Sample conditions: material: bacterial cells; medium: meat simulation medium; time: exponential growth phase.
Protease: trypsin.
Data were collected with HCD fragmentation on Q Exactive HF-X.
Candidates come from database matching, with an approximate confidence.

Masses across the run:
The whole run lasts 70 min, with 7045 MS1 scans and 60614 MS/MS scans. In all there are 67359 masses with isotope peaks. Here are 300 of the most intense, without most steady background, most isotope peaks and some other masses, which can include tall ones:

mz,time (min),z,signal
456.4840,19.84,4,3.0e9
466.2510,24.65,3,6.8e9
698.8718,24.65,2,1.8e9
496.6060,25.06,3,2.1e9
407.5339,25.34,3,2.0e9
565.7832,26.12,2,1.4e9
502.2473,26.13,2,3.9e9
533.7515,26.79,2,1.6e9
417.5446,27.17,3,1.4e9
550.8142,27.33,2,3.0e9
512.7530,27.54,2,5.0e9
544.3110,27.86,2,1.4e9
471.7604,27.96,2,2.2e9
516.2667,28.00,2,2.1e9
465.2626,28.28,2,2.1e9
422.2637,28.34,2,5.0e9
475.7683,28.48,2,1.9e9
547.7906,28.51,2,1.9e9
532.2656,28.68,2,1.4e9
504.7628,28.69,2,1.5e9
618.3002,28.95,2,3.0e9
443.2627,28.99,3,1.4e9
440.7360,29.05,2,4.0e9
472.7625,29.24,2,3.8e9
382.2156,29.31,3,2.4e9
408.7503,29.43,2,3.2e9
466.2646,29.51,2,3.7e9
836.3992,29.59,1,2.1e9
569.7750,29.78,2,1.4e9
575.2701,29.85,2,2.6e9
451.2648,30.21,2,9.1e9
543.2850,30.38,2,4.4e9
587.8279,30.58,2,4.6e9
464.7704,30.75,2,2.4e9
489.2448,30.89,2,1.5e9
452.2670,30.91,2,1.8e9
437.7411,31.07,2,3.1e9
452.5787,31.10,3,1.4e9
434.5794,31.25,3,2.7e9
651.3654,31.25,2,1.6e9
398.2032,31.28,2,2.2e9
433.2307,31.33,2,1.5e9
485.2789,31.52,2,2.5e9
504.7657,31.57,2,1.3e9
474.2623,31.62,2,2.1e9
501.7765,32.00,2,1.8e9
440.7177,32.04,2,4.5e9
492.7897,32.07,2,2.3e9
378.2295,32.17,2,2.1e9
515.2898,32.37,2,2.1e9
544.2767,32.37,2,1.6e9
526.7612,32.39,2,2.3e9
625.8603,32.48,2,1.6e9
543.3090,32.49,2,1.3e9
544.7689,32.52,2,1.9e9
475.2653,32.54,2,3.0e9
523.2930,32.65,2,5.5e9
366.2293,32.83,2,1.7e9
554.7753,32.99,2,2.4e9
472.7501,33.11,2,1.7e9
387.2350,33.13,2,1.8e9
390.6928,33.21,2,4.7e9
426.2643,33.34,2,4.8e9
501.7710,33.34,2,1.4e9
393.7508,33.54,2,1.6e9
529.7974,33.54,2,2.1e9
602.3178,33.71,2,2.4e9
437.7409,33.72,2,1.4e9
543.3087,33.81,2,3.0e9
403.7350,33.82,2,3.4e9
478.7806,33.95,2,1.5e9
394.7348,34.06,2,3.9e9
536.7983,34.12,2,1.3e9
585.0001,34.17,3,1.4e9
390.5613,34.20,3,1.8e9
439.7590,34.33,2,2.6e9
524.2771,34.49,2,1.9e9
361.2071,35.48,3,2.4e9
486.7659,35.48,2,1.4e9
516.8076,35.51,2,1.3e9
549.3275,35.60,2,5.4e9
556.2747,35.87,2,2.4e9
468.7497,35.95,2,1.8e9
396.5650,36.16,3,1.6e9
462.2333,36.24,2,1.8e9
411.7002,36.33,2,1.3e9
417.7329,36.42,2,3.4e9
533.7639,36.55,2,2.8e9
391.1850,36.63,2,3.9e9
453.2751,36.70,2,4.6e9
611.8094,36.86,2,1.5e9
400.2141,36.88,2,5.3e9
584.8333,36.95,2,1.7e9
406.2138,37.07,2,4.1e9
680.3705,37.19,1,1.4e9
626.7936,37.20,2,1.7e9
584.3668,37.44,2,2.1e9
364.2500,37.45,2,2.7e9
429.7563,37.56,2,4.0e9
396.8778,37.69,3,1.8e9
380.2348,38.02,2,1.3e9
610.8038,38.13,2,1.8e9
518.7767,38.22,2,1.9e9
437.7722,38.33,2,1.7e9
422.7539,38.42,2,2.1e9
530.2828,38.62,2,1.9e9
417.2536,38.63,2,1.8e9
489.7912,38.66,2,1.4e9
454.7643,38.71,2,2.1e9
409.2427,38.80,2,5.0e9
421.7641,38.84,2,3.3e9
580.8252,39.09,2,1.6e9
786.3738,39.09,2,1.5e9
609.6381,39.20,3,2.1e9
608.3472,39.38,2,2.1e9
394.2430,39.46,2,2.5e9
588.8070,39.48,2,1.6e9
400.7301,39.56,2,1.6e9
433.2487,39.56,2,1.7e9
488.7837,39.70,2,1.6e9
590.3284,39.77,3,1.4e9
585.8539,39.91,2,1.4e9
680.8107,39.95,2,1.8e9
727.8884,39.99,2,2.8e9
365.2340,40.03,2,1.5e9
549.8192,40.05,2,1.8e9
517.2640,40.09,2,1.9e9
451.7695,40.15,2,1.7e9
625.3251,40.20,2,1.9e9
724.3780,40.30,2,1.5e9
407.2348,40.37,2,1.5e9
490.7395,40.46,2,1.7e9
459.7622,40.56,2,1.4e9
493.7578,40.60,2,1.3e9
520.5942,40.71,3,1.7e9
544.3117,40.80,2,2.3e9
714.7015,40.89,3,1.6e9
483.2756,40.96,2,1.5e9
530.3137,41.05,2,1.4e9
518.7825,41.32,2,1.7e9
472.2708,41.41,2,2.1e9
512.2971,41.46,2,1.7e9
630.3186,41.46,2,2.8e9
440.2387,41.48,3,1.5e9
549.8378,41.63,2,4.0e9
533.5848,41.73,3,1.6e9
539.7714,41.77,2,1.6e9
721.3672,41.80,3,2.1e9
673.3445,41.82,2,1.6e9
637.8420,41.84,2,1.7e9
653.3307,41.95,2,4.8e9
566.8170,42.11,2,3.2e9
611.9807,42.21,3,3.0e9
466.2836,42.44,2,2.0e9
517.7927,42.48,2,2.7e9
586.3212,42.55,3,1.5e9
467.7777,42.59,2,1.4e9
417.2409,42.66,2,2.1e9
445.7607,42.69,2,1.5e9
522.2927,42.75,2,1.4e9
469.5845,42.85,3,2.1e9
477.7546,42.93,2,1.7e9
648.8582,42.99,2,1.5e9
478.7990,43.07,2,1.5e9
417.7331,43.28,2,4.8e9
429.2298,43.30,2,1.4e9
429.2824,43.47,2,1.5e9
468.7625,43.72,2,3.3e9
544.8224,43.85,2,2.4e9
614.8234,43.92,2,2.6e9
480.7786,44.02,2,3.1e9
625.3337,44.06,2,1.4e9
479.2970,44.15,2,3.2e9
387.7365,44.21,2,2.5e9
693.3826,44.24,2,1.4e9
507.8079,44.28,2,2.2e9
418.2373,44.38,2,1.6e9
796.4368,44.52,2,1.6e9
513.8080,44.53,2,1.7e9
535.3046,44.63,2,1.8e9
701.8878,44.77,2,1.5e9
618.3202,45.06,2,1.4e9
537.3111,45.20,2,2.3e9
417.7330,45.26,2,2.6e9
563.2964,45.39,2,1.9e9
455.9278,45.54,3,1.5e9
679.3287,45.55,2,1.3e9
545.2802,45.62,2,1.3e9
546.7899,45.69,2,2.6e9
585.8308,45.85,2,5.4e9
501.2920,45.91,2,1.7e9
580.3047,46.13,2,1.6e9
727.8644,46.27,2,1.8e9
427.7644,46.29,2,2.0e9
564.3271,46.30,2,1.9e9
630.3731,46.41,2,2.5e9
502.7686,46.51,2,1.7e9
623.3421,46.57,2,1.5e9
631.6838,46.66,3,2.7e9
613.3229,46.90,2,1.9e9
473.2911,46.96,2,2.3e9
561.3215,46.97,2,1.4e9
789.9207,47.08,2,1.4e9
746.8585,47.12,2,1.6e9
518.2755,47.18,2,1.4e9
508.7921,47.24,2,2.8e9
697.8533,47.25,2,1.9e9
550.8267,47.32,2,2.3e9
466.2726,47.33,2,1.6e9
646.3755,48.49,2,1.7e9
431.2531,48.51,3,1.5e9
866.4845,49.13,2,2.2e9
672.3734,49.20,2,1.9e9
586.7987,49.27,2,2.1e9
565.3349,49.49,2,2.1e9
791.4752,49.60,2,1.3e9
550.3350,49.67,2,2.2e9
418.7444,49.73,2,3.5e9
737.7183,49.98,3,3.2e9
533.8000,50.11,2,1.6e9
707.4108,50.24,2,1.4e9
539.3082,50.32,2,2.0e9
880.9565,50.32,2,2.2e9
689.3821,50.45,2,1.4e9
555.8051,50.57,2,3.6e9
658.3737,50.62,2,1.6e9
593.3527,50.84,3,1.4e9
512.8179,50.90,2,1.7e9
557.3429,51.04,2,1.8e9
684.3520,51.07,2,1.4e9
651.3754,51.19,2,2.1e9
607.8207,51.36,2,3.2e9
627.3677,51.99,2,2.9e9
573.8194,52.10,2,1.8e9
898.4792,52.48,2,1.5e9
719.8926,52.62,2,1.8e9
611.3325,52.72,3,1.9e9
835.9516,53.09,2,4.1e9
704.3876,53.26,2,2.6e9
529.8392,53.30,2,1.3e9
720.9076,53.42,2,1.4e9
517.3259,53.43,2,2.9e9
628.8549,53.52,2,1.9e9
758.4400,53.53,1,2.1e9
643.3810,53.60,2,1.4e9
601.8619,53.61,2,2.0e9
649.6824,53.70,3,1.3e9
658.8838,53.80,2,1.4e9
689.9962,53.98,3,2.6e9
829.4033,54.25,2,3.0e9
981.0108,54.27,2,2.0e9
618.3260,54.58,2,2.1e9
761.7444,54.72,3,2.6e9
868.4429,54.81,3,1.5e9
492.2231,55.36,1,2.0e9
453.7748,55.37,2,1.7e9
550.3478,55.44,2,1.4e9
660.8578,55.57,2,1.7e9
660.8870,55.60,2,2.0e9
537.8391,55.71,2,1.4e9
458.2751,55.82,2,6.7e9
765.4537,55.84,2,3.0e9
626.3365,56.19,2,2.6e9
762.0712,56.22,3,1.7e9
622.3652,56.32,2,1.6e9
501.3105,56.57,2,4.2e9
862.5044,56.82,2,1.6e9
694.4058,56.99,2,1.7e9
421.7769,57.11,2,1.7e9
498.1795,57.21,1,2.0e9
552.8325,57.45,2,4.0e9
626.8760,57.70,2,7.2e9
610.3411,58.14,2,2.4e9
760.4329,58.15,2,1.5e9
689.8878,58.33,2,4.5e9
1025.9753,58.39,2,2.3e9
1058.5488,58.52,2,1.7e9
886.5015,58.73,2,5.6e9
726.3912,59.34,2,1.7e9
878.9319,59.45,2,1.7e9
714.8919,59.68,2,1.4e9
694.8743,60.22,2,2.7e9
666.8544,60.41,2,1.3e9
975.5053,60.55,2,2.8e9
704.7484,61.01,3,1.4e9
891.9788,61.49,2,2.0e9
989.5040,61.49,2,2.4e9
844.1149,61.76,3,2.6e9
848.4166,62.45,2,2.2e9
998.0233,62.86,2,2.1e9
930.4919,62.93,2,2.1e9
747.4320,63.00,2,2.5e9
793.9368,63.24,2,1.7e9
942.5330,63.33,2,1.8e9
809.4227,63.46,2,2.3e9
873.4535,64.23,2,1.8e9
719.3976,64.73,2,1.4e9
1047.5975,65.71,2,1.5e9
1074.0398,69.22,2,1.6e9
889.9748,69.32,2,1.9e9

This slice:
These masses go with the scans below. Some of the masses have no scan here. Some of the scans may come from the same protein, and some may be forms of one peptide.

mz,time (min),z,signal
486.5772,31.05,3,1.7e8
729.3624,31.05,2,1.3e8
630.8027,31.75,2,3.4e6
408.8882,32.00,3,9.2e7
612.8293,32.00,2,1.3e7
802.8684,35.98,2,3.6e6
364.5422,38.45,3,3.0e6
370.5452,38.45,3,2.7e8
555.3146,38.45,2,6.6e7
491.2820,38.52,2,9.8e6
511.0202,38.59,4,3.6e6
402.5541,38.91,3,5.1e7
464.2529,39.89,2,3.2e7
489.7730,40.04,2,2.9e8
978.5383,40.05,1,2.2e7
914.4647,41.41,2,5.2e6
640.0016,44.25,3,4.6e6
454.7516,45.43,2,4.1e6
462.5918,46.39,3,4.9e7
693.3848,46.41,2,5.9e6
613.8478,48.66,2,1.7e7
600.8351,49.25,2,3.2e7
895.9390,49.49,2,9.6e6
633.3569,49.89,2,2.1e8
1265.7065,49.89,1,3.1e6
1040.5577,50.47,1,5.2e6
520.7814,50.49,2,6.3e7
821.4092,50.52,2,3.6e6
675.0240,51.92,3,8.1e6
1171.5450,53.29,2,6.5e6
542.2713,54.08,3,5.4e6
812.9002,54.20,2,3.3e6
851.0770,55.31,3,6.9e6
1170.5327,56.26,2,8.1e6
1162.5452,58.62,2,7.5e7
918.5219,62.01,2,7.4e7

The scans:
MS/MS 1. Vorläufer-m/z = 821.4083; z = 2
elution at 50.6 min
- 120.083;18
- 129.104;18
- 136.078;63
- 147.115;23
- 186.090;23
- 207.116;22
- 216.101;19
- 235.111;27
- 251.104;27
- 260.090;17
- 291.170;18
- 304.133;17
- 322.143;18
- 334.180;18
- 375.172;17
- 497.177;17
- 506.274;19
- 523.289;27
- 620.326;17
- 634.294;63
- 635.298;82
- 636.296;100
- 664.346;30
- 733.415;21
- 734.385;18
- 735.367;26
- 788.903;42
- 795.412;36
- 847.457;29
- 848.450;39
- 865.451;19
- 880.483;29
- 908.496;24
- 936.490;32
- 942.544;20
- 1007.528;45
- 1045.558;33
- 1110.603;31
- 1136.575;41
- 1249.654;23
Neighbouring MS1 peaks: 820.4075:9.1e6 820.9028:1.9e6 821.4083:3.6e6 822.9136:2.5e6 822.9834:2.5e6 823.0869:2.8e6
Fragment assignments: imm(F) = 120.08, imm(Y) = 136.08, a2 = 251.10, a3 = 322.14, b4 = 497.18, y7 = 795.41, y8 = 908.50, y9 = 1045.56
Best hit: DYAM(ox)VHISTGDIFR via the M+1 peak (toss-up, 40%); something unlisted (toss-up, 60%)

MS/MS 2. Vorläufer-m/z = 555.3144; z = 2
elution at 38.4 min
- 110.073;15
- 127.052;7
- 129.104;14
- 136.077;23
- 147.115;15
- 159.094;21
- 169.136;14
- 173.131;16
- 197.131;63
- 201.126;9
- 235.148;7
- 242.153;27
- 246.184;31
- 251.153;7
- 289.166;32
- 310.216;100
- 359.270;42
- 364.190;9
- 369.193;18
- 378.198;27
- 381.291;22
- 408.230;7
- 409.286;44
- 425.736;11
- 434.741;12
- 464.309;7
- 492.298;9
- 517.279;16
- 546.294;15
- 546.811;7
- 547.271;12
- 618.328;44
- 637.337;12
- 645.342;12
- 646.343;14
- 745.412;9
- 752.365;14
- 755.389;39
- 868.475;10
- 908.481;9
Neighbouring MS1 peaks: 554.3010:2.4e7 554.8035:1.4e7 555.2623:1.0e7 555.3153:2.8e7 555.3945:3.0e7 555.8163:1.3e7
Fragment assignments: imm(H) = 110.07, b3 = 242.15, y3 = 289.17, y7-H2O(2+) = 369.19, y7(2+) = 378.20, y8-H2O(2+) = 425.74, y8(2+) = 434.74, b5 = 492.30, y5 = 517.28, y6 = 618.33, y7 = 755.39, y8 = 868.48
Best hit: AGILHTIDGGR (near certain, 99%)

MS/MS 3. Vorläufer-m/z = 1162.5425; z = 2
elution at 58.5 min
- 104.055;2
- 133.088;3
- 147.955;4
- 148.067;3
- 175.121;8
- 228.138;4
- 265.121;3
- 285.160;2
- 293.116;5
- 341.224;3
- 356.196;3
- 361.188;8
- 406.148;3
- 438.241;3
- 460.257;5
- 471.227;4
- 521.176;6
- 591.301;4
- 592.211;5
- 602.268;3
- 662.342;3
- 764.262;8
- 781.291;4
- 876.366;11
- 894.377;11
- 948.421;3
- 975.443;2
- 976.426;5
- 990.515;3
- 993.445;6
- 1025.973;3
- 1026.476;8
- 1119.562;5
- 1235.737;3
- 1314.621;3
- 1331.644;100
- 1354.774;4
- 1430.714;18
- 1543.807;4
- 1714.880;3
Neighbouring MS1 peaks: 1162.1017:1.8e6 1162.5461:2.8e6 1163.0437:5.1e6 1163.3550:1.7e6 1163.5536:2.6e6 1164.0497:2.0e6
Fragment assignments: imm(M) = 104.06, y1 = 175.12, internal NL = 228.14, a2 = 265.12, internal GNL = 285.16, b2 = 293.12, internal AGNL = 356.20, y3 = 361.19, b3-H2O = 406.15, y4 = 460.26, b4-H2O = 521.18, y5 = 591.30, b5-H2O = 592.21, y6 = 662.34, b7-NH3 = 764.26, b7 = 781.29, b8-H2O = 876.37, b8 = 894.38, b9-H2O = 975.44, b9-NH3 = 976.43, y9 = 990.52, b9 = 993.45, y10 = 1119.56, y12-NH3 = 1314.62, y12 = 1331.64, y13 = 1430.71, y14 = 1543.81, y16 = 1714.88
Best hit: EYMDAGNLVPDEITNAMVADR (near certain, 99%)

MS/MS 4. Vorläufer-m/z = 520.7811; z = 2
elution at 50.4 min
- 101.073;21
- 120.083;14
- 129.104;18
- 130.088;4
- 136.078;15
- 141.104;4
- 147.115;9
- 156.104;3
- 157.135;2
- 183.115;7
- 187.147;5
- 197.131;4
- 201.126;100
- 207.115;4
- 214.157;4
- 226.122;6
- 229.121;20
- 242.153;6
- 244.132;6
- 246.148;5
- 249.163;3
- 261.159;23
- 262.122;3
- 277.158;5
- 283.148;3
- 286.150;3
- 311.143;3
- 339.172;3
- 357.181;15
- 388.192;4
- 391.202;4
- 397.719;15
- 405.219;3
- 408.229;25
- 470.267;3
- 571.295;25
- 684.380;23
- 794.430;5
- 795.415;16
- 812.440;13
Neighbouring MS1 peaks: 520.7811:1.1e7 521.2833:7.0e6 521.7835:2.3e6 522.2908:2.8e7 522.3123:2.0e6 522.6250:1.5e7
Fragment assignments: imm(Q) = 101.07, imm(F) = 120.08, y1-H2O = 129.10, y1-NH3 = 130.09, imm(Y) = 136.08, y1 = 147.12, a2 = 201.13, internal LQ-CO = 214.16, b2 = 229.12, internal LQ = 242.15, y2-NH3 = 244.13, internal LY-CO = 249.16, y2 = 261.16, internal FN = 262.12, internal LY = 277.16, internal YF-CO = 283.15, y4(2+) = 286.15, internal YF = 311.14, b3-H2O = 339.17, b3 = 357.18, y3-NH3 = 391.20, internal QLY = 405.22, y3 = 408.23, b4 = 470.27, y4 = 571.30, y5 = 684.38, y6-NH3 = 795.42, y6 = 812.44
Best hit: DLQLYFNK (near certain, 99%)

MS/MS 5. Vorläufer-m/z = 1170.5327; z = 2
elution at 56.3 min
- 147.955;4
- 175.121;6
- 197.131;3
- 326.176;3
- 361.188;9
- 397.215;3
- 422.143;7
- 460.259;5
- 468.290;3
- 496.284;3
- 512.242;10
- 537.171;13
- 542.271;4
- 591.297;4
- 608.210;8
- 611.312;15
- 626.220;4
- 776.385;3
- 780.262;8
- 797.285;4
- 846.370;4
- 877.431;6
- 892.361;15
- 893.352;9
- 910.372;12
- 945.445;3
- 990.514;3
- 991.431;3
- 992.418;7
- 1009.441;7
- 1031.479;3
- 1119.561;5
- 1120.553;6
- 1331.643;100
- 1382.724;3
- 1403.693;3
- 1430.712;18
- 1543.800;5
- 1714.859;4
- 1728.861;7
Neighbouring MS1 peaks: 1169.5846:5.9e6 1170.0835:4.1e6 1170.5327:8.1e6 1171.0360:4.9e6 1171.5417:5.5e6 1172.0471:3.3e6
Compared with scan 3, the neutral mass is about 15.98 Da heavier. Recurring here: scan 3's y4, y5, y9, y10, y12, y13, y14 and y16. Moved by the same mass: that scan's b7 to 797.29, b8 to 910.37, b9 to 1009.44.
Fragment assignments: y1 = 175.12, internal VP = 197.13, y3 = 361.19, b3-H2O = 422.14, y4 = 460.26, b4-H2O = 537.17, y5 = 591.30, b5-H2O = 608.21, b5 = 626.22, y7 = 776.39, b7-NH3 = 780.26, b7 = 797.29, b8-CH4SO = 846.37, y8 = 877.43, b8-H2O = 892.36, b8-NH3 = 893.35, b8 = 910.37, b9-CH4SO = 945.45, y9 = 990.51, b9-H2O = 991.43, b9-NH3 = 992.42, b9 = 1009.44, y10 = 1119.56, y12 = 1331.64, y13 = 1430.71, y14 = 1543.80, y16 = 1714.86
Best hit: EYM(ox)DAGNLVPDEITNAMVADR (very likely, 90%)

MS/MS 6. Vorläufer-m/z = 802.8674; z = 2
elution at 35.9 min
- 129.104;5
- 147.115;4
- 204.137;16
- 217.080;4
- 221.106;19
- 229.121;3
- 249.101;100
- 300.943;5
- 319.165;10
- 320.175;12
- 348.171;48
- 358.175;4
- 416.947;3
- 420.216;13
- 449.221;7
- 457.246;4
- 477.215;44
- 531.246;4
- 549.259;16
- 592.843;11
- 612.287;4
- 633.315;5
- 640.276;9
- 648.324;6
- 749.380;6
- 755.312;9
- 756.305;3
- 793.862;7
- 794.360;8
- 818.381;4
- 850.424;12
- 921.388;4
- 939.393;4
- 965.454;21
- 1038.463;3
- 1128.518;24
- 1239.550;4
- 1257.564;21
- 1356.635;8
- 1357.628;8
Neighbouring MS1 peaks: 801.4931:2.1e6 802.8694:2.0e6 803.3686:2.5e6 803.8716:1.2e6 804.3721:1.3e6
Fragment assignments: y1-H2O = 129.10, y1 = 147.12, y2 = 204.14, a2 = 221.11, internal VE = 229.12, b2 = 249.10, y3 = 319.17, a3 = 320.18, b3 = 348.17, y4 = 420.22, a4 = 449.22, b4 = 477.22, y5-H2O = 531.25, y5 = 549.26, a5 = 612.29, b5 = 640.28, y6 = 648.32, y7 = 749.38, b6 = 755.31, precursor-H2O(2+) = 793.86, precursor-NH3(2+) = 794.36, y8 = 850.42, b8-H2O = 939.39, y9 = 965.45, b9-H2O = 1038.46, y10 = 1128.52, y11-H2O = 1239.55, y11 = 1257.56, y12 = 1356.64, y12+i = 1357.63
Best hit: (pyro)-QHVEYDTTVETDGK (near certain, 99%)

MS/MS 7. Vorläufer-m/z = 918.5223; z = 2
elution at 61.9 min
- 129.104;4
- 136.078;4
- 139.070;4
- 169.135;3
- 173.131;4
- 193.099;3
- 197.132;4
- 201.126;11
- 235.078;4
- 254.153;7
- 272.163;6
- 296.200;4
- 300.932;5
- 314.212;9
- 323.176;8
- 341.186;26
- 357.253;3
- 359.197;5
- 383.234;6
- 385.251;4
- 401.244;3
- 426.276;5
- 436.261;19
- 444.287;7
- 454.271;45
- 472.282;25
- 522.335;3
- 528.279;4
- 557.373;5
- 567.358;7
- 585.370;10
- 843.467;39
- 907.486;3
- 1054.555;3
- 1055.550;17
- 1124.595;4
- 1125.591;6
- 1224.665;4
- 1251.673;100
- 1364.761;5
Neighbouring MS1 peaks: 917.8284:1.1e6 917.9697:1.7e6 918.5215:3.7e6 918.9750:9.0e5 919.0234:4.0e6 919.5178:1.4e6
Fragment assignments: internal PV-CO = 169.14, a2 = 173.13, internal PV = 197.13, b2 = 201.13, internal LSA-H2O = 254.15, internal LSA = 272.16, b3-H2O = 296.20, b3 = 314.21, b4-H2O = 383.23, internal LLSA = 385.25, b4 = 401.24, a5 = 444.29, b5-H2O = 454.27, b5 = 472.28, y9(2+) = 528.28, a6 = 557.37, b6-H2O = 567.36, b6 = 585.37, y7 = 843.47, y9 = 1055.55, y11 = 1251.67, y12 = 1364.76
Best hit: SLLSAIPVPDPEIESLR (very likely, 90%)

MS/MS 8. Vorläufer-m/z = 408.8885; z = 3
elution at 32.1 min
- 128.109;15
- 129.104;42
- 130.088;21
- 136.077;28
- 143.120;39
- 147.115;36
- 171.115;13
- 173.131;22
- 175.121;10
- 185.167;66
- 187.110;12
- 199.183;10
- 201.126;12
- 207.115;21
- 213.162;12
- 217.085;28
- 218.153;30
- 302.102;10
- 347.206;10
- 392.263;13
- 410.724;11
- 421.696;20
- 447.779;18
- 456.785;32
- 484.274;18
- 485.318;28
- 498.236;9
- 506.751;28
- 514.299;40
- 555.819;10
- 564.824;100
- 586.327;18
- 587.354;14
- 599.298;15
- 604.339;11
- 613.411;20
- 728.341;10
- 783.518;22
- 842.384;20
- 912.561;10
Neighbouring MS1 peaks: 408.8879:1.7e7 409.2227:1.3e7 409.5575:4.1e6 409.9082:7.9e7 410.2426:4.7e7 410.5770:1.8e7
Fragment assignments: y1 = 175.12, a2 = 185.17, b2 = 213.16, y3 = 347.21, y7(2+) = 421.70, y4 = 484.27, y9-NH3(2+) = 498.24, y9(2+) = 506.75, y5 = 599.30, y6 = 728.34, y7 = 842.38
Best hit: LVGLNEDHATR (near certain, 99%)

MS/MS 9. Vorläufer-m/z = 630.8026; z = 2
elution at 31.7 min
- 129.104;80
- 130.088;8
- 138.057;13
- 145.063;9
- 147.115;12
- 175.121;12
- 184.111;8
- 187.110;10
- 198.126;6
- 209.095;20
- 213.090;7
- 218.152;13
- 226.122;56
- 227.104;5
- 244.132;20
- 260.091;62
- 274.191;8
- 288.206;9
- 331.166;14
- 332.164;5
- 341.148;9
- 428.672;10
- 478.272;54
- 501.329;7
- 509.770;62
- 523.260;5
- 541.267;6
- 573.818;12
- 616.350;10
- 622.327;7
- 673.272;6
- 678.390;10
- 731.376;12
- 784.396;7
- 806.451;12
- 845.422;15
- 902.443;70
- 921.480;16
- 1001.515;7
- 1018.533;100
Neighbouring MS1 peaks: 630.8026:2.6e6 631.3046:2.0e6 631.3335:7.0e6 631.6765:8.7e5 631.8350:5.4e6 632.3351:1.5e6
Fragment assignments: b2 = 145.06, y1 = 175.12, b3 = 260.09, y2 = 274.19, b4-H2O = 341.15, y5 = 616.35, y6 = 731.38, y7 = 845.42, y8 = 902.44, y9 = 1001.52
Best hit: SGDVGNDDNIVR (near certain, 99%)

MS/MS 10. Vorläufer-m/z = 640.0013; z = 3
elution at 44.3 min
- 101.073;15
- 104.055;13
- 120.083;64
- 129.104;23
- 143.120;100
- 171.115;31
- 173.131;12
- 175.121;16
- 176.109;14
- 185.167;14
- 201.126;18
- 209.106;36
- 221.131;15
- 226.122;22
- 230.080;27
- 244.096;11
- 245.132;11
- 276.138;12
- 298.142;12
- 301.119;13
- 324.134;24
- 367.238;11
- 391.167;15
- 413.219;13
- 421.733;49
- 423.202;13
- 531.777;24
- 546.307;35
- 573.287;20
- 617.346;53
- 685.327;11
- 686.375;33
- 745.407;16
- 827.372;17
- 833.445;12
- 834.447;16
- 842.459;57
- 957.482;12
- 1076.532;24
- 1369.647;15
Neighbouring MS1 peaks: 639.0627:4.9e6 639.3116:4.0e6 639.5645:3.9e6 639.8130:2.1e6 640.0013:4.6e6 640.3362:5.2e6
Fragment assignments: imm(Q) = 101.07, imm(M) = 104.06, imm(F) = 120.08, internal SL-CO = 173.13, y1 = 175.12, internal SL = 201.13, b2-NH3 = 226.12, internal QD = 244.10, internal FQ = 276.14, internal FQD = 391.17, y8-NH3(2+) = 413.22, y8(2+) = 421.73, y5 = 546.31, b5 = 573.29, y6 = 617.35, b6 = 686.38, y7 = 745.41, b7 = 833.45, y8 = 842.46, y9 = 957.48, b9 = 1076.53
Best hit: KNAQMIFQDPQASLNGR (near certain, 99%)

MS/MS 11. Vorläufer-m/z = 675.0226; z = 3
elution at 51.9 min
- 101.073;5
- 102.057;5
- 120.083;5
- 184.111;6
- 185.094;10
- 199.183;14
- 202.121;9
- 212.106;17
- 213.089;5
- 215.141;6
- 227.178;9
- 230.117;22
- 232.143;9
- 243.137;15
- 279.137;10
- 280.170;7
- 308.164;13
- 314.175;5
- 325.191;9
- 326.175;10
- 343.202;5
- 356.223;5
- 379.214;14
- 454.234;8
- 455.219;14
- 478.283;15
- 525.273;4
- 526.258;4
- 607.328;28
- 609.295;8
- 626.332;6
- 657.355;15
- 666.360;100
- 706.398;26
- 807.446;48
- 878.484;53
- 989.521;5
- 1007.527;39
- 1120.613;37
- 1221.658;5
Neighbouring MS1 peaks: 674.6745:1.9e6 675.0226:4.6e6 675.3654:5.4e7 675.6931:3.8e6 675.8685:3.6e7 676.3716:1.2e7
Fragment assignments: a2 = 199.18, b2 = 227.18, y2 = 279.14, b3 = 356.22, y5 = 626.33
Best hit: LLEIGTADAVYNHPLHPY (long shot, 35%); something unlisted (likely, 65%)

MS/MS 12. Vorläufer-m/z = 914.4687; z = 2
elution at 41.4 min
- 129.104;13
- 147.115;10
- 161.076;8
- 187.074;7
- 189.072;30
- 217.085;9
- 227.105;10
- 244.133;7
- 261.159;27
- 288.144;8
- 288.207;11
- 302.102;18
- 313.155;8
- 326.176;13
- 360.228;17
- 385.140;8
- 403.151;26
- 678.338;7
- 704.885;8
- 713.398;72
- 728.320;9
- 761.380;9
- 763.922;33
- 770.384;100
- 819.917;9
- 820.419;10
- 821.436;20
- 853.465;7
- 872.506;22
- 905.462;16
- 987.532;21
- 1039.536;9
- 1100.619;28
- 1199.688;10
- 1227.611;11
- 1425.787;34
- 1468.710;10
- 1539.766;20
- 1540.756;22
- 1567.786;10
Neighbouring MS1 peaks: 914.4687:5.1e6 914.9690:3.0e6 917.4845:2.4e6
Fragment assignments: y1-H2O = 129.10, y1 = 147.12, b2 = 187.07, internal DT = 217.09, internal PE = 227.11, y2-NH3 = 244.13, y2 = 261.16, b3 = 302.10, internal PEV = 326.18, y3 = 360.23, b4-H2O = 385.14, b4 = 403.15, y12-NH3(2+) = 704.89, y12(2+) = 713.40, b7 = 728.32, y13(2+) = 763.92, y14(2+) = 821.44, y7 = 872.51, precursor-H2O(2+) = 905.46, y8 = 987.53, y9 = 1100.62, y10 = 1199.69, y12 = 1425.79, b13 = 1468.71, b14 = 1567.79
Best hit: ADDTPEVIDNRLEVNK (near certain, 99%)
Further peaks fit a co-eluting peptide: GMVPSGASTGEHEAVELR [z=2] - b2 = 189.07, b3 = 288.14, y2 = 288.21, y7 = 853.47, y9 = 1039.54, y11 = 1227.61, y15 = 1539.77

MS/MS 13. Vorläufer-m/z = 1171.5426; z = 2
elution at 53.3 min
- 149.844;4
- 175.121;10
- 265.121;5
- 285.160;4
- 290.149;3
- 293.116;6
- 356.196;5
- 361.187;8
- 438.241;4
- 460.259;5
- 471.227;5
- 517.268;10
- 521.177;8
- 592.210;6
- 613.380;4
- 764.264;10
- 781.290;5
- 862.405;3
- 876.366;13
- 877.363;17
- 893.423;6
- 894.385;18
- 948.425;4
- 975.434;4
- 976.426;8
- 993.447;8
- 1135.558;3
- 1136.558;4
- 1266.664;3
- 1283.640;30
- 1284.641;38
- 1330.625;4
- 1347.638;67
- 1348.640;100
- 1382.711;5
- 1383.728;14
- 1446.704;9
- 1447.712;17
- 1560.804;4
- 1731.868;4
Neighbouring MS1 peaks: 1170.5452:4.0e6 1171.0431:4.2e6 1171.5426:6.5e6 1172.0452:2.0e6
Fragment assignments: y1 = 175.12, a2 = 265.12, internal GNL = 285.16, y2 = 290.15, b2 = 293.12, internal AGNL = 356.20, y3 = 361.19, y4 = 460.26, b4-H2O = 521.18, b5-H2O = 592.21, b7-NH3 = 764.26, b7 = 781.29, b8-H2O = 876.37, b8-H2O+i = 877.36, y8 = 893.42, b8 = 894.39, b9-H2O = 975.43, b9-NH3 = 976.43, b9 = 993.45, y10 = 1135.56, y10+i = 1136.56, y12-CH4SO = 1283.64, y12-CH4SO+i = 1284.64, y12 = 1347.64, y12+i = 1348.64, y13-CH4SO = 1382.71, y13 = 1446.70, y13+i = 1447.71
Best hit: EYMDAGNLVPDEITNAM(ox)VADR via the M+2 peak (near certain, 99%)

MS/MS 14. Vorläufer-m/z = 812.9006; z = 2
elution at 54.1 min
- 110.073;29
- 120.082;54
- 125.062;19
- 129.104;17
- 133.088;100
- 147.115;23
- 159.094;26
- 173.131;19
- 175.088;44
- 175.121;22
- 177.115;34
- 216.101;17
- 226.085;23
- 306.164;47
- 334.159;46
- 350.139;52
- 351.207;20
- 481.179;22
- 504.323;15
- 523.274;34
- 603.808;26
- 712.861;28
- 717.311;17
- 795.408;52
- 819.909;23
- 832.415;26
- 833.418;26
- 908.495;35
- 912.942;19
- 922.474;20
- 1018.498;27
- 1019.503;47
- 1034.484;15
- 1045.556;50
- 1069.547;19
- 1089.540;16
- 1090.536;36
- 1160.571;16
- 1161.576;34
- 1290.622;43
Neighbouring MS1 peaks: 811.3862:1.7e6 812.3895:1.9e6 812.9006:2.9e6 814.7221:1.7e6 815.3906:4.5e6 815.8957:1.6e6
Fragment assignments: imm(H) = 110.07, imm(F) = 120.08, y1 = 175.12, b3 = 350.14, b4 = 481.18, b6 = 717.31, y7 = 795.41, y8 = 908.50, y9 = 1045.56
Best hit: DYAMVHISTGDIFR (very likely, 90%)

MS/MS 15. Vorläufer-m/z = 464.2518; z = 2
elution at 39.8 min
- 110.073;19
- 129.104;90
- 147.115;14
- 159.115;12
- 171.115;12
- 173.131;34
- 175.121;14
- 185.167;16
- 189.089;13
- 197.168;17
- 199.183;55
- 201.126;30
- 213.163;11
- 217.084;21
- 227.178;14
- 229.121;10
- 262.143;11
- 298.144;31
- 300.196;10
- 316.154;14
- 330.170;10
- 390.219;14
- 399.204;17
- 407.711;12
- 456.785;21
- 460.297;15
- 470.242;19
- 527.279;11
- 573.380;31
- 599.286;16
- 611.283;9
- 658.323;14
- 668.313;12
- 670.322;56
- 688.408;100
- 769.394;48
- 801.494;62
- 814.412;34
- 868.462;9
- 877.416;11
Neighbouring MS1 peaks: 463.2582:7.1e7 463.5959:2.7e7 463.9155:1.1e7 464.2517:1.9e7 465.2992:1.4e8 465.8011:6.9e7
Fragment assignments: imm(H) = 110.07, y1-H2O = 129.10, y1 = 147.12, b2 = 171.12, y3 = 390.22, y7(2+) = 407.71, y4 = 527.28, y5 = 658.32, y7 = 814.41
Best hit: IGVMHWGK (very likely, 90%)

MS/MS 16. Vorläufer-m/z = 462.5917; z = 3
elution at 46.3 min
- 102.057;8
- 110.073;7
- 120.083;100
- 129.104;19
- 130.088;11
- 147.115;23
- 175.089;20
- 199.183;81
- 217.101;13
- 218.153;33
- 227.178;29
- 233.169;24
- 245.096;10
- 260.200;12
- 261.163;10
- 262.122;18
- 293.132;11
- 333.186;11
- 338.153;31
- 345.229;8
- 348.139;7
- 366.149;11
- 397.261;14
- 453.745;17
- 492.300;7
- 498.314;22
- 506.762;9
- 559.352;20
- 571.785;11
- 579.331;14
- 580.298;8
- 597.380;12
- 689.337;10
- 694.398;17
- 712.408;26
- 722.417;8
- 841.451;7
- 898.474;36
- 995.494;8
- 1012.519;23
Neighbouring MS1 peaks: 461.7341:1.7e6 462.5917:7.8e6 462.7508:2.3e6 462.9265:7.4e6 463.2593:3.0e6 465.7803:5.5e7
Fragment assignments: imm(E) = 102.06, imm(H) = 110.07, imm(F) = 120.08, y1-H2O = 129.10, y1-NH3 = 130.09, y1 = 147.12, a2 = 199.18, b2 = 227.18, internal LF-CO = 233.17, y2 = 260.20, internal LF = 261.16, internal FN = 262.12, y3 = 397.26, y4 = 498.31, y9(2+) = 506.76, y10-NH3(2+) = 571.79, y10(2+) = 580.30, y5 = 597.38, y6-H2O = 694.40, y6 = 712.41, y7 = 841.45, y8 = 898.47, y9-NH3 = 995.49, y9 = 1012.52
Best hit: ILFNGEDVTHLK (near certain, 99%)

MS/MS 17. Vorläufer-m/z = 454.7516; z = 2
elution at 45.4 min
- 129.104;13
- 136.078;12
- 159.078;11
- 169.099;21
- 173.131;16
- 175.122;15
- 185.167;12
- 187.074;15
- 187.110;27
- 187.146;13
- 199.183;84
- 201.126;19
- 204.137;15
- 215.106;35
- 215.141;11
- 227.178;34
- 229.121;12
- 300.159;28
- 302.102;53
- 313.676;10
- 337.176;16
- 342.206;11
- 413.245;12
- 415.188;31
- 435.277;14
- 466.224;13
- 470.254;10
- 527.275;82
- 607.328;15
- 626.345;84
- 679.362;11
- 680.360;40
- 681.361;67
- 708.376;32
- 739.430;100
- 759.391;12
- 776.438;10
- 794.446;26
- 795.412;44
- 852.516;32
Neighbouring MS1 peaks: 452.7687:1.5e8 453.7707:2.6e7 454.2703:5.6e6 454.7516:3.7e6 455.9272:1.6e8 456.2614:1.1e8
Fragment assignments: a2 = 173.13, y1 = 175.12, b2 = 201.13, y3 = 435.28, y5 = 607.33, y6 = 708.38, y7 = 795.41
Best hit: ISTGDIFR (very likely, 85%); something unlisted (long shot, 15%)

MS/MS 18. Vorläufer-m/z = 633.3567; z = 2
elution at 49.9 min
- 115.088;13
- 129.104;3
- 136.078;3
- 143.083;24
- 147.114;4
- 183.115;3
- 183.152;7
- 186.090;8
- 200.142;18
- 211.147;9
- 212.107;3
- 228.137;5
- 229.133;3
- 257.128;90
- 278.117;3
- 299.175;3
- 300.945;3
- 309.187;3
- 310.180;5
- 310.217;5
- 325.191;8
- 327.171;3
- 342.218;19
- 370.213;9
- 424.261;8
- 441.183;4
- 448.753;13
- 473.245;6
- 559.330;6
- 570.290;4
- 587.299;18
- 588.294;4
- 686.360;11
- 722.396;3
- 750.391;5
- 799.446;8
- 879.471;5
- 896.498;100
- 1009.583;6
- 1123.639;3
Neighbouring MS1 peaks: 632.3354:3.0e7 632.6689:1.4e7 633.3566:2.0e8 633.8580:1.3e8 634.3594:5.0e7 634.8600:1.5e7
Fragment assignments: a2 = 115.09, y1-H2O = 129.10, imm(Y) = 136.08, b2 = 143.08, y1 = 147.11, internal LP-CO = 183.15, internal AN = 186.09, internal NL-CO = 200.14, internal LP = 211.15, internal NL = 228.14, a3 = 229.13, b3 = 257.13, internal NY = 278.12, internal ANL = 299.18, y2 = 310.18, internal PLV = 310.22, internal NLP = 325.19, a4 = 342.22, b4 = 370.21, internal PLVN = 424.26, internal NYY = 441.18, y7(2+) = 448.75, y3 = 473.25, y5 = 686.36, internal PLVNYY = 750.39, y6 = 799.45, y7-NH3 = 879.47, y7 = 896.50, y8 = 1009.58
Best hit: AANLPLVNYYK (near certain, 99%)

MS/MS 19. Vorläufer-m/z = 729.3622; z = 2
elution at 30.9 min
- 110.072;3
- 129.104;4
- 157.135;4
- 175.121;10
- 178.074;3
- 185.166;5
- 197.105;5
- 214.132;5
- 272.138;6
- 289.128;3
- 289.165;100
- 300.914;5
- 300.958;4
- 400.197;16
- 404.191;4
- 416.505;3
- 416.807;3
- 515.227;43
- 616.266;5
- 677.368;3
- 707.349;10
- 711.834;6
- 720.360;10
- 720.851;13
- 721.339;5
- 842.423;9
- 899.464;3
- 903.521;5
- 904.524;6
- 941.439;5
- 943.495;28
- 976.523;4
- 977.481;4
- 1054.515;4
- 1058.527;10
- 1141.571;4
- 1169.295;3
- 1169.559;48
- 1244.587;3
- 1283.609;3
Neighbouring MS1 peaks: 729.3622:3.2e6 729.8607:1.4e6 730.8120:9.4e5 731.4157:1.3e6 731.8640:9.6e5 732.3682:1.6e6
Fragment assignments: y1 = 175.12, b2-NH3 = 197.11, b2 = 214.13, y2-NH3 = 272.14, y2 = 289.17, b4 = 400.20, y3 = 404.19, b5 = 515.23, b6 = 616.27, precursor-H2O(2+) = 720.36, precursor-NH3(2+) = 720.85, b9 = 941.44, y8 = 943.50, b10 = 1054.52, y9 = 1058.53, b11 = 1169.56, y11 = 1244.59, b12 = 1283.61
Best hit: GRADDTPEVIDNR (near certain, 99%)

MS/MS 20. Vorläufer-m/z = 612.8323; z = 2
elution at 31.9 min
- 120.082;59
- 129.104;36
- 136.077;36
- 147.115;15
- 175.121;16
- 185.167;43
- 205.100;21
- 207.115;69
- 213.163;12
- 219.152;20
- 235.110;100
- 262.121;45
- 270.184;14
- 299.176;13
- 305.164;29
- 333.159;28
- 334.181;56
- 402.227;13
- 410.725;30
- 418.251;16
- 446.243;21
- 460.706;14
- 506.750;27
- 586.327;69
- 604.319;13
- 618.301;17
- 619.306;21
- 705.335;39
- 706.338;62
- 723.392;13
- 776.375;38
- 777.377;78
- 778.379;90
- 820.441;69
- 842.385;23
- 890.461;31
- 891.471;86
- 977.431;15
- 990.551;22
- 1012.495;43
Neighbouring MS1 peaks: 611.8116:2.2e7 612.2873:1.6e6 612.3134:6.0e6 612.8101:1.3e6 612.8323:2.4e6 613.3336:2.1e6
The same neutral mass as scan 8, at another charge and at about the same time. The peaks in common include that scan's b2, y1, y7 and y9(2+).
Fragment assignments: y1 = 175.12, a2 = 185.17, b2 = 213.16, b3 = 270.18, y9(2+) = 506.75, precursor-NH3(2+) = 604.32, y7 = 842.39, y9 = 1012.50
Best hit: LVGLNEDHATR (very likely, 90%)
Further peaks fit a co-eluting peptide: FGGALASGNNSAR [z=2] - b2 = 205.10, b3 = 262.12, b4 = 333.16, b5 = 446.24, y6 = 618.30, y7 = 705.34, y8 = 776.38

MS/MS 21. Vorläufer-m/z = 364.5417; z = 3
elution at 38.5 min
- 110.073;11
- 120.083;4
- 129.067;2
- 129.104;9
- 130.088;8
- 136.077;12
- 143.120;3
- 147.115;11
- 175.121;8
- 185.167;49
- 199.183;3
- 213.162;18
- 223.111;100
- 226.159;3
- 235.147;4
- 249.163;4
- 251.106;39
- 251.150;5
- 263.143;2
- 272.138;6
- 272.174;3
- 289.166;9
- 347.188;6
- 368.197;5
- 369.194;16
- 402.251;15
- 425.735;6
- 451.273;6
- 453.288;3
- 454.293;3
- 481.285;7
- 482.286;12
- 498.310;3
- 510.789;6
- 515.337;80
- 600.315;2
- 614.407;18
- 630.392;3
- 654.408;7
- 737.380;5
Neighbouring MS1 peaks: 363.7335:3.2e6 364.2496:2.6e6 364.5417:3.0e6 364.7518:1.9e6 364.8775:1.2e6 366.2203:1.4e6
Fragment assignments: imm(H) = 110.07, b2 = 129.07, y1 = 175.12, y3-NH3 = 272.14, y3 = 289.17, y7(2+) = 369.19, y8(2+) = 425.74, y10(2+) = 510.79, y6 = 600.32, y7 = 737.38
Best hit: AGILHTID(-h2o)GGR (long shot, 20%); AGILHT(-h2o)IDGGR (long shot, 20%); something unlisted (toss-up, 60%)

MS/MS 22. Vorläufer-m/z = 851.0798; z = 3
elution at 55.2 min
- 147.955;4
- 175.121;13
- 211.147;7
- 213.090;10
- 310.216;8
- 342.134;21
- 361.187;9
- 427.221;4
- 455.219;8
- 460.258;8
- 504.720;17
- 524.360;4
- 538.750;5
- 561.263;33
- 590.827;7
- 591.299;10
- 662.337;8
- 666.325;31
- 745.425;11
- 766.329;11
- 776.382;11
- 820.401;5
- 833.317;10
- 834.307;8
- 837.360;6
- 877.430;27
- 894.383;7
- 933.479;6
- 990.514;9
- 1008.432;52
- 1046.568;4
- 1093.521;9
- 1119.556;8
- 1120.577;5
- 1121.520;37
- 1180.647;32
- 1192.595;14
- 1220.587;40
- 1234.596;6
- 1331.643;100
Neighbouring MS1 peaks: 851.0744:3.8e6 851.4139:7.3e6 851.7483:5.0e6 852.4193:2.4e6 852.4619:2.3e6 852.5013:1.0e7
Compared with scan 3, the neutral mass is about 227.15 Da heavier. The peaks in common include that scan's y1, y3, y4, y5, y6, y9, y10 and y12. Moved by the same mass: scan 3's b7 to 1008.43 (b9 here), b8 to 1121.52 (b10 here), b9 to 1220.59 (b11 here).
Fragment assignments: y1 = 175.12, internal PD = 213.09, internal LVP = 310.22, internal PDE = 342.13, y3 = 361.19, internal PDEI = 455.22, y4 = 460.26, b9(2+) = 504.72, b10(2+) = 561.26, y5 = 591.30, y6 = 662.34, y12(2+) = 666.33, b6 = 766.33, y7 = 776.38, b7 = 837.36, y8 = 877.43, b8 = 894.38, y9 = 990.51, b9 = 1008.43, a10 = 1093.52, y10 = 1119.56, b10 = 1121.52, a11 = 1192.60, b11 = 1220.59, y11 = 1234.60, y12 = 1331.64
Best hit: AREYMDAGNLVPDEITNAMVADR (near certain, 99%)

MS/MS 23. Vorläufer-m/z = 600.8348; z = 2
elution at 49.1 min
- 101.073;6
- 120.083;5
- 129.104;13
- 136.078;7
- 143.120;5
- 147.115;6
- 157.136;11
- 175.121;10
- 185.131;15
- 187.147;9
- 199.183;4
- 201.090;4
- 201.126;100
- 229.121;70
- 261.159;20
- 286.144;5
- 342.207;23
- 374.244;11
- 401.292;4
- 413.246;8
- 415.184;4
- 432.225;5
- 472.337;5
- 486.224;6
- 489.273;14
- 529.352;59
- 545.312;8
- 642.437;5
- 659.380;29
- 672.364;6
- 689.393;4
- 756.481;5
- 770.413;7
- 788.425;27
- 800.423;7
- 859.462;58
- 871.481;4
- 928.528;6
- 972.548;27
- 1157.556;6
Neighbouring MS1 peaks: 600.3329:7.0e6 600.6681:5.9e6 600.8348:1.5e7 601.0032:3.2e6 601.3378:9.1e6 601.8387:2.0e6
Fragment assignments: y1-H2O = 129.10, y1 = 147.12, internal IA-CO = 157.14, internal IA = 185.13, internal AE = 201.09, a2 = 201.13, b2 = 229.12, y2 = 261.16, internal GID = 286.14, b3 = 342.21, y3 = 374.24, b4 = 413.25, y4 = 489.27, y6 = 659.38, y7-H2O = 770.41, y7 = 788.43, y8 = 859.46, y9 = 972.55
Best hit: DIIAEGIDINK (near certain, 99%)
Further peaks fit a co-eluting peptide: KTLEEAQAGDNIGALLR [z=3] - y1 = 175.12, y3 = 401.29, y5 = 529.35, y6 = 642.44, b6 = 672.36, y7 = 756.48, b7 = 800.42, y9 = 928.53, b11 = 1157.56

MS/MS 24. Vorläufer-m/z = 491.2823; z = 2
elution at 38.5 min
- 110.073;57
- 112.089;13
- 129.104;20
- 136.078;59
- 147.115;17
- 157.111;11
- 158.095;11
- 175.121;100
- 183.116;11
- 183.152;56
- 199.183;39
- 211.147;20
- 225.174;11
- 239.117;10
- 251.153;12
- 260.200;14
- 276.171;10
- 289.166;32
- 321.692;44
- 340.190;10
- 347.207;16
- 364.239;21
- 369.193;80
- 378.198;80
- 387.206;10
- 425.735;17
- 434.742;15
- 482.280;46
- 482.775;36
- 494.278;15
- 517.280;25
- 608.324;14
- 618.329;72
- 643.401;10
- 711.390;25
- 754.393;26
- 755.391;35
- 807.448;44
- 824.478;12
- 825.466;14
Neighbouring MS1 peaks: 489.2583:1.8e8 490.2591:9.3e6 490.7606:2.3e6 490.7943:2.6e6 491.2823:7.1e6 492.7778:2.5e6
Relative to scan 2, this peptide measures about 128.06 Da lighter. Shared peaks include scan 2's y3, y5, y6, y7, y7(2+) and y8(2+). Shifted by that mass: that scan's b5 to 364.24 (b3 here).
Fragment assignments: imm(H) = 110.07, imm(R-NH3) = 112.09, y1-H2O = 157.11, y1-NH3 = 158.10, y1 = 175.12, a2 = 199.18, internal HT = 239.12, internal LH = 251.15, y3 = 289.17, b6(2+) = 347.21, b3 = 364.24, y7-H2O(2+) = 369.19, y7(2+) = 378.20, y8-H2O(2+) = 425.74, y8(2+) = 434.74, precursor-H2O(2+) = 482.28, precursor-NH3(2+) = 482.78, y5 = 517.28, y6 = 618.33, y7 = 755.39, b8 = 807.45
Best hit: ILHTIDGGR (near certain, 99%)

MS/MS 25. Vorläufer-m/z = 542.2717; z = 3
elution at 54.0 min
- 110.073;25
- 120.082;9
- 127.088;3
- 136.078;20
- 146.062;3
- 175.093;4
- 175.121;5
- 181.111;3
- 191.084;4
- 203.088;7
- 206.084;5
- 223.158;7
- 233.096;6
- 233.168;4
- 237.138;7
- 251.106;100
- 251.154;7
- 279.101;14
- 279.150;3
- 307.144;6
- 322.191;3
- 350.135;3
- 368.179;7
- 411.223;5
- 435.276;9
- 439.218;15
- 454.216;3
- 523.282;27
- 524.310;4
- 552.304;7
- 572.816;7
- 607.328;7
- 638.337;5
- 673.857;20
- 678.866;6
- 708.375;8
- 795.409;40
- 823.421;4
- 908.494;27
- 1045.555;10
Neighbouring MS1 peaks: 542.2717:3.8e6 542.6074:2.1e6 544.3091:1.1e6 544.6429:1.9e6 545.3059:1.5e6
The same neutral mass as scan 14, at another charge and at about the same time. Shared peaks include scan 14's b3, y1, y7, y8 and y9.
Fragment assignments: imm(H) = 110.07, imm(F) = 120.08, imm(Y) = 136.08, internal AM-CO = 175.09, y1 = 175.12, internal AM = 203.09, internal HI-CO = 223.16, internal VH = 237.14, a2 = 251.11, internal HI = 251.15, b2 = 279.10, y2 = 322.19, b3 = 350.14, internal MVH = 368.18, y3 = 435.28, internal AMVH = 439.22, y9(2+) = 523.28, y10(2+) = 572.82, y5 = 607.33, y11(2+) = 638.34, y12(2+) = 673.86, y6 = 708.38, y7 = 795.41, y8 = 908.49, y9 = 1045.56
Best hit: DYAMVHISTGDIFR (near certain, 99%)

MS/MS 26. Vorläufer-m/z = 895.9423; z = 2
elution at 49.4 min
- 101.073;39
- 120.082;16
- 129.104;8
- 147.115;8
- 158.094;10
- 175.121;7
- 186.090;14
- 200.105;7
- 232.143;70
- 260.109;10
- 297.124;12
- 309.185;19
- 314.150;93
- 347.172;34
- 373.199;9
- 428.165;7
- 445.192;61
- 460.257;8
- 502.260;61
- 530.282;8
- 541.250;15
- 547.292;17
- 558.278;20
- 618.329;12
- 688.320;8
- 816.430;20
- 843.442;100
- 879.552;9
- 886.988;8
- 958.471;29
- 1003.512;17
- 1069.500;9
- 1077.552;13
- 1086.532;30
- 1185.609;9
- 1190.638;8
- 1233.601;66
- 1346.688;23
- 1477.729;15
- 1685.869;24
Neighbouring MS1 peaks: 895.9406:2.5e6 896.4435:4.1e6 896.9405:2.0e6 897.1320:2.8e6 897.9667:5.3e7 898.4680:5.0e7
Fragment assignments: imm(Q) = 101.07, imm(F) = 120.08, a2 = 158.09, y1 = 175.12, b2 = 186.09, internal AQ = 200.11, y2 = 232.14, internal QM = 260.11, b3-NH3 = 297.12, b3 = 314.15, y3 = 347.17, b4-NH3 = 428.17, b4 = 445.19, y4 = 460.26, a5 = 530.28, b5-NH3 = 541.25, y5 = 547.29, b5 = 558.28, y6 = 618.33, b6-NH3 = 688.32, y8 = 843.44, y9 = 958.47, y10-NH3 = 1069.50, y10 = 1086.53, y11 = 1233.60, y12 = 1346.69, y13 = 1477.73
Best hit: NAQMIFQDPQASLN(deam)GR (near certain, 99%)

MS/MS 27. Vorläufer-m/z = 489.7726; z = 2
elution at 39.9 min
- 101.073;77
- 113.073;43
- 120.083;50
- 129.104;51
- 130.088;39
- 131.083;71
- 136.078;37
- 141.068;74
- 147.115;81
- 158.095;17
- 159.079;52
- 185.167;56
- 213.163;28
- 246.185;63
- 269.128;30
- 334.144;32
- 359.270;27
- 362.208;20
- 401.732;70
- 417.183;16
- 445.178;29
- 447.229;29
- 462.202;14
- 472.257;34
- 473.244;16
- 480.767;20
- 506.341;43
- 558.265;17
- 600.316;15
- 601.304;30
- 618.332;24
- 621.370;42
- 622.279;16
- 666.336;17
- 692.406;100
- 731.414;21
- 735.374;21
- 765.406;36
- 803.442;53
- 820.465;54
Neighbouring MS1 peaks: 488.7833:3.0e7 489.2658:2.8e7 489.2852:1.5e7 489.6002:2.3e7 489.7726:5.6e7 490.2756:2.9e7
Fragment assignments: imm(Q) = 101.07, imm(F) = 120.08, y1-H2O = 129.10, y1-NH3 = 130.09, a2 = 131.08, b2-H2O = 141.07, y1 = 147.12, b2 = 159.08, internal IV-CO = 185.17, internal IV = 213.16, y2 = 246.19, b3-H2O = 269.13, internal ADF = 334.14, y3 = 359.27, y7-H2O(2+) = 401.73, internal ADFI = 447.23, internal QADF = 462.20, precursor-H2O(2+) = 480.77, y4 = 506.34, y5 = 621.37, y6 = 692.41, y7-NH3 = 803.44, y7 = 820.47
Best hit: GTQADFIVK (near certain, 99%)

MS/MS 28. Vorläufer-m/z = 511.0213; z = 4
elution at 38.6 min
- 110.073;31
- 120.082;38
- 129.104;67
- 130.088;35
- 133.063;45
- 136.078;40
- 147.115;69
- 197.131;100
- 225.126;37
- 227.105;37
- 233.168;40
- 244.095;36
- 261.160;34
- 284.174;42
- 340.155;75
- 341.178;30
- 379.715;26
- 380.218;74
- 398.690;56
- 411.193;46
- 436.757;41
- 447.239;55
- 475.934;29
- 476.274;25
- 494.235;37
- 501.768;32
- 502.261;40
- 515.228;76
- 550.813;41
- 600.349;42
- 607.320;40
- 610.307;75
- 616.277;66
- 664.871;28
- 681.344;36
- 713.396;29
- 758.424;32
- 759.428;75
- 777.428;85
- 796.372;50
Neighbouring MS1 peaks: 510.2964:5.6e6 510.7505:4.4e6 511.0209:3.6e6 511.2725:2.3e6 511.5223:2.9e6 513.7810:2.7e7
Relative to scan 12, the neutral mass is about 213.13 Da heavier. The peaks in common include that scan's y1, y2 and y12(2+). Moved by the same mass: scan 12's b3 to 515.23 (b5 here), b4 to 616.28 (b6 here).
Fragment assignments: y1-H2O = 129.10, y1-NH3 = 130.09, y1 = 147.12, y2 = 261.16, y7(2+) = 436.76, y12(3+) = 475.93, b5 = 515.23, y9(2+) = 550.81, y10(2+) = 600.35, b6 = 616.28, y11(2+) = 664.87, y12(2+) = 713.40
Best hit: GRADDTPEVIDNRLEVNK (very likely, 90%)

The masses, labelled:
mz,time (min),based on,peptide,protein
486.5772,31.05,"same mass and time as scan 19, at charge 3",GRADDTPEVIDNR,adk
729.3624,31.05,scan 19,GRADDTPEVIDNR,adk
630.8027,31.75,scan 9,SGDVGNDDNIVR,Uncharacterized protein (A0A9Q3XTG8)
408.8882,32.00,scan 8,LVGLNEDHATR,ABC transporter ATP-binding protein (A0A9Q3SVL5)
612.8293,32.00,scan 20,LVGLNEDHATR,ABC transporter ATP-binding protein (A0A9Q3SVL5)
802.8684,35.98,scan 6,(pyro)-QHVEYDTTVETDGK,ABC transporter ATP-binding protein (A0A9Q3SVL5)
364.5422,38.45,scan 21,AGILHTID(-h2o)GGR (only a guess),"adk, if the peptide is right"
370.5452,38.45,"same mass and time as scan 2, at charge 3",AGILHTIDGGR,adk
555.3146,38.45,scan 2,AGILHTIDGGR,adk
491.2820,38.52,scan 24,ILHTIDGGR,adk
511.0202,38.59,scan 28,GRADDTPEVIDNRLEVNK,adk
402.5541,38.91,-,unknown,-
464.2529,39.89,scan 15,IGVMHWGK,ABC transporter ATP-binding protein (A0A9Q3SVL5)
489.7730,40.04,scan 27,GTQADFIVK,adk
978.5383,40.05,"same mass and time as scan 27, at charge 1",GTQADFIVK,adk
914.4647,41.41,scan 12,ADDTPEVIDNRLEVNK,adk
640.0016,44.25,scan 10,KNAQMIFQDPQASLNGR,ABC transporter ATP-binding protein (A0A9Q3SVL5)
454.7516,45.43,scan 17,ISTGDIFR,adk
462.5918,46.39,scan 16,ILFNGEDVTHLK,ABC transporter ATP-binding protein (A0A9Q3SVL5)
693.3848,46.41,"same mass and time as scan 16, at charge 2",ILFNGEDVTHLK,ABC transporter ATP-binding protein (A0A9Q3SVL5)
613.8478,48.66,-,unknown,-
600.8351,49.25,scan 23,DIIAEGIDINK,ABC transporter ATP-binding protein (A0A9Q3SVL5)
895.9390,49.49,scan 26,NAQMIFQDPQASLN(deam)GR,ABC transporter ATP-binding protein (A0A9Q3SVL5)
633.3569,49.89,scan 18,AANLPLVNYYK,adk
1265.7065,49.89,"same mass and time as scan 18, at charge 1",AANLPLVNYYK,adk
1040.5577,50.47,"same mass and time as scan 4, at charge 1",DLQLYFNK,ABC transporter ATP-binding protein (A0A9Q3SVL5)
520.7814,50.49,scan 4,DLQLYFNK,ABC transporter ATP-binding protein (A0A9Q3SVL5)
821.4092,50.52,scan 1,DYAM(ox)VHISTGDIFR via the M+1 peak (only a guess),"adk, if the peptide is right"
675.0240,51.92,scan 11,LLEIGTADAVYNHPLHPY (only a guess),"ABC transporter ATP-binding protein (A0A9Q3SVL5), if the peptide is right"
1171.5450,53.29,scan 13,EYMDAGNLVPDEITNAM(ox)VADR via the M+2 peak,adk
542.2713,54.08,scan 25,DYAMVHISTGDIFR,adk
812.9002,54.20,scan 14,DYAMVHISTGDIFR,adk
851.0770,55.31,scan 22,AREYMDAGNLVPDEITNAMVADR,adk
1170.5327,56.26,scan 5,EYM(ox)DAGNLVPDEITNAMVADR,adk
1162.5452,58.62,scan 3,EYMDAGNLVPDEITNAMVADR,adk
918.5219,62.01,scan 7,SLLSAIPVPDPEIESLR,ABC transporter ATP-binding protein (A0A9Q3SVL5)

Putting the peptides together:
- Scans 2, 3, 5, 12, 13, 14, 17, 18, 19, 22, 24, 25, 27 and 28: 11 peptides of Adenylate kinase (adk, A0A9Q3SUR8). These scans cover residues 16-38, 51-73, 131-159 and 161-171 of its 187 residues. Scans 1 and 21 may belong here too.
- Scans 4, 6, 7, 8, 10, 15, 16, 20, 23 and 26: 9 peptides of ABC transporter ATP-binding protein (C122C_1634, A0A9Q3SVL5). These scans cover residues 14-21, 71-82, 91-107, 112-122, 140-150, 225-232 and 253-283 of its 312 residues. Scan 11 may belong here too.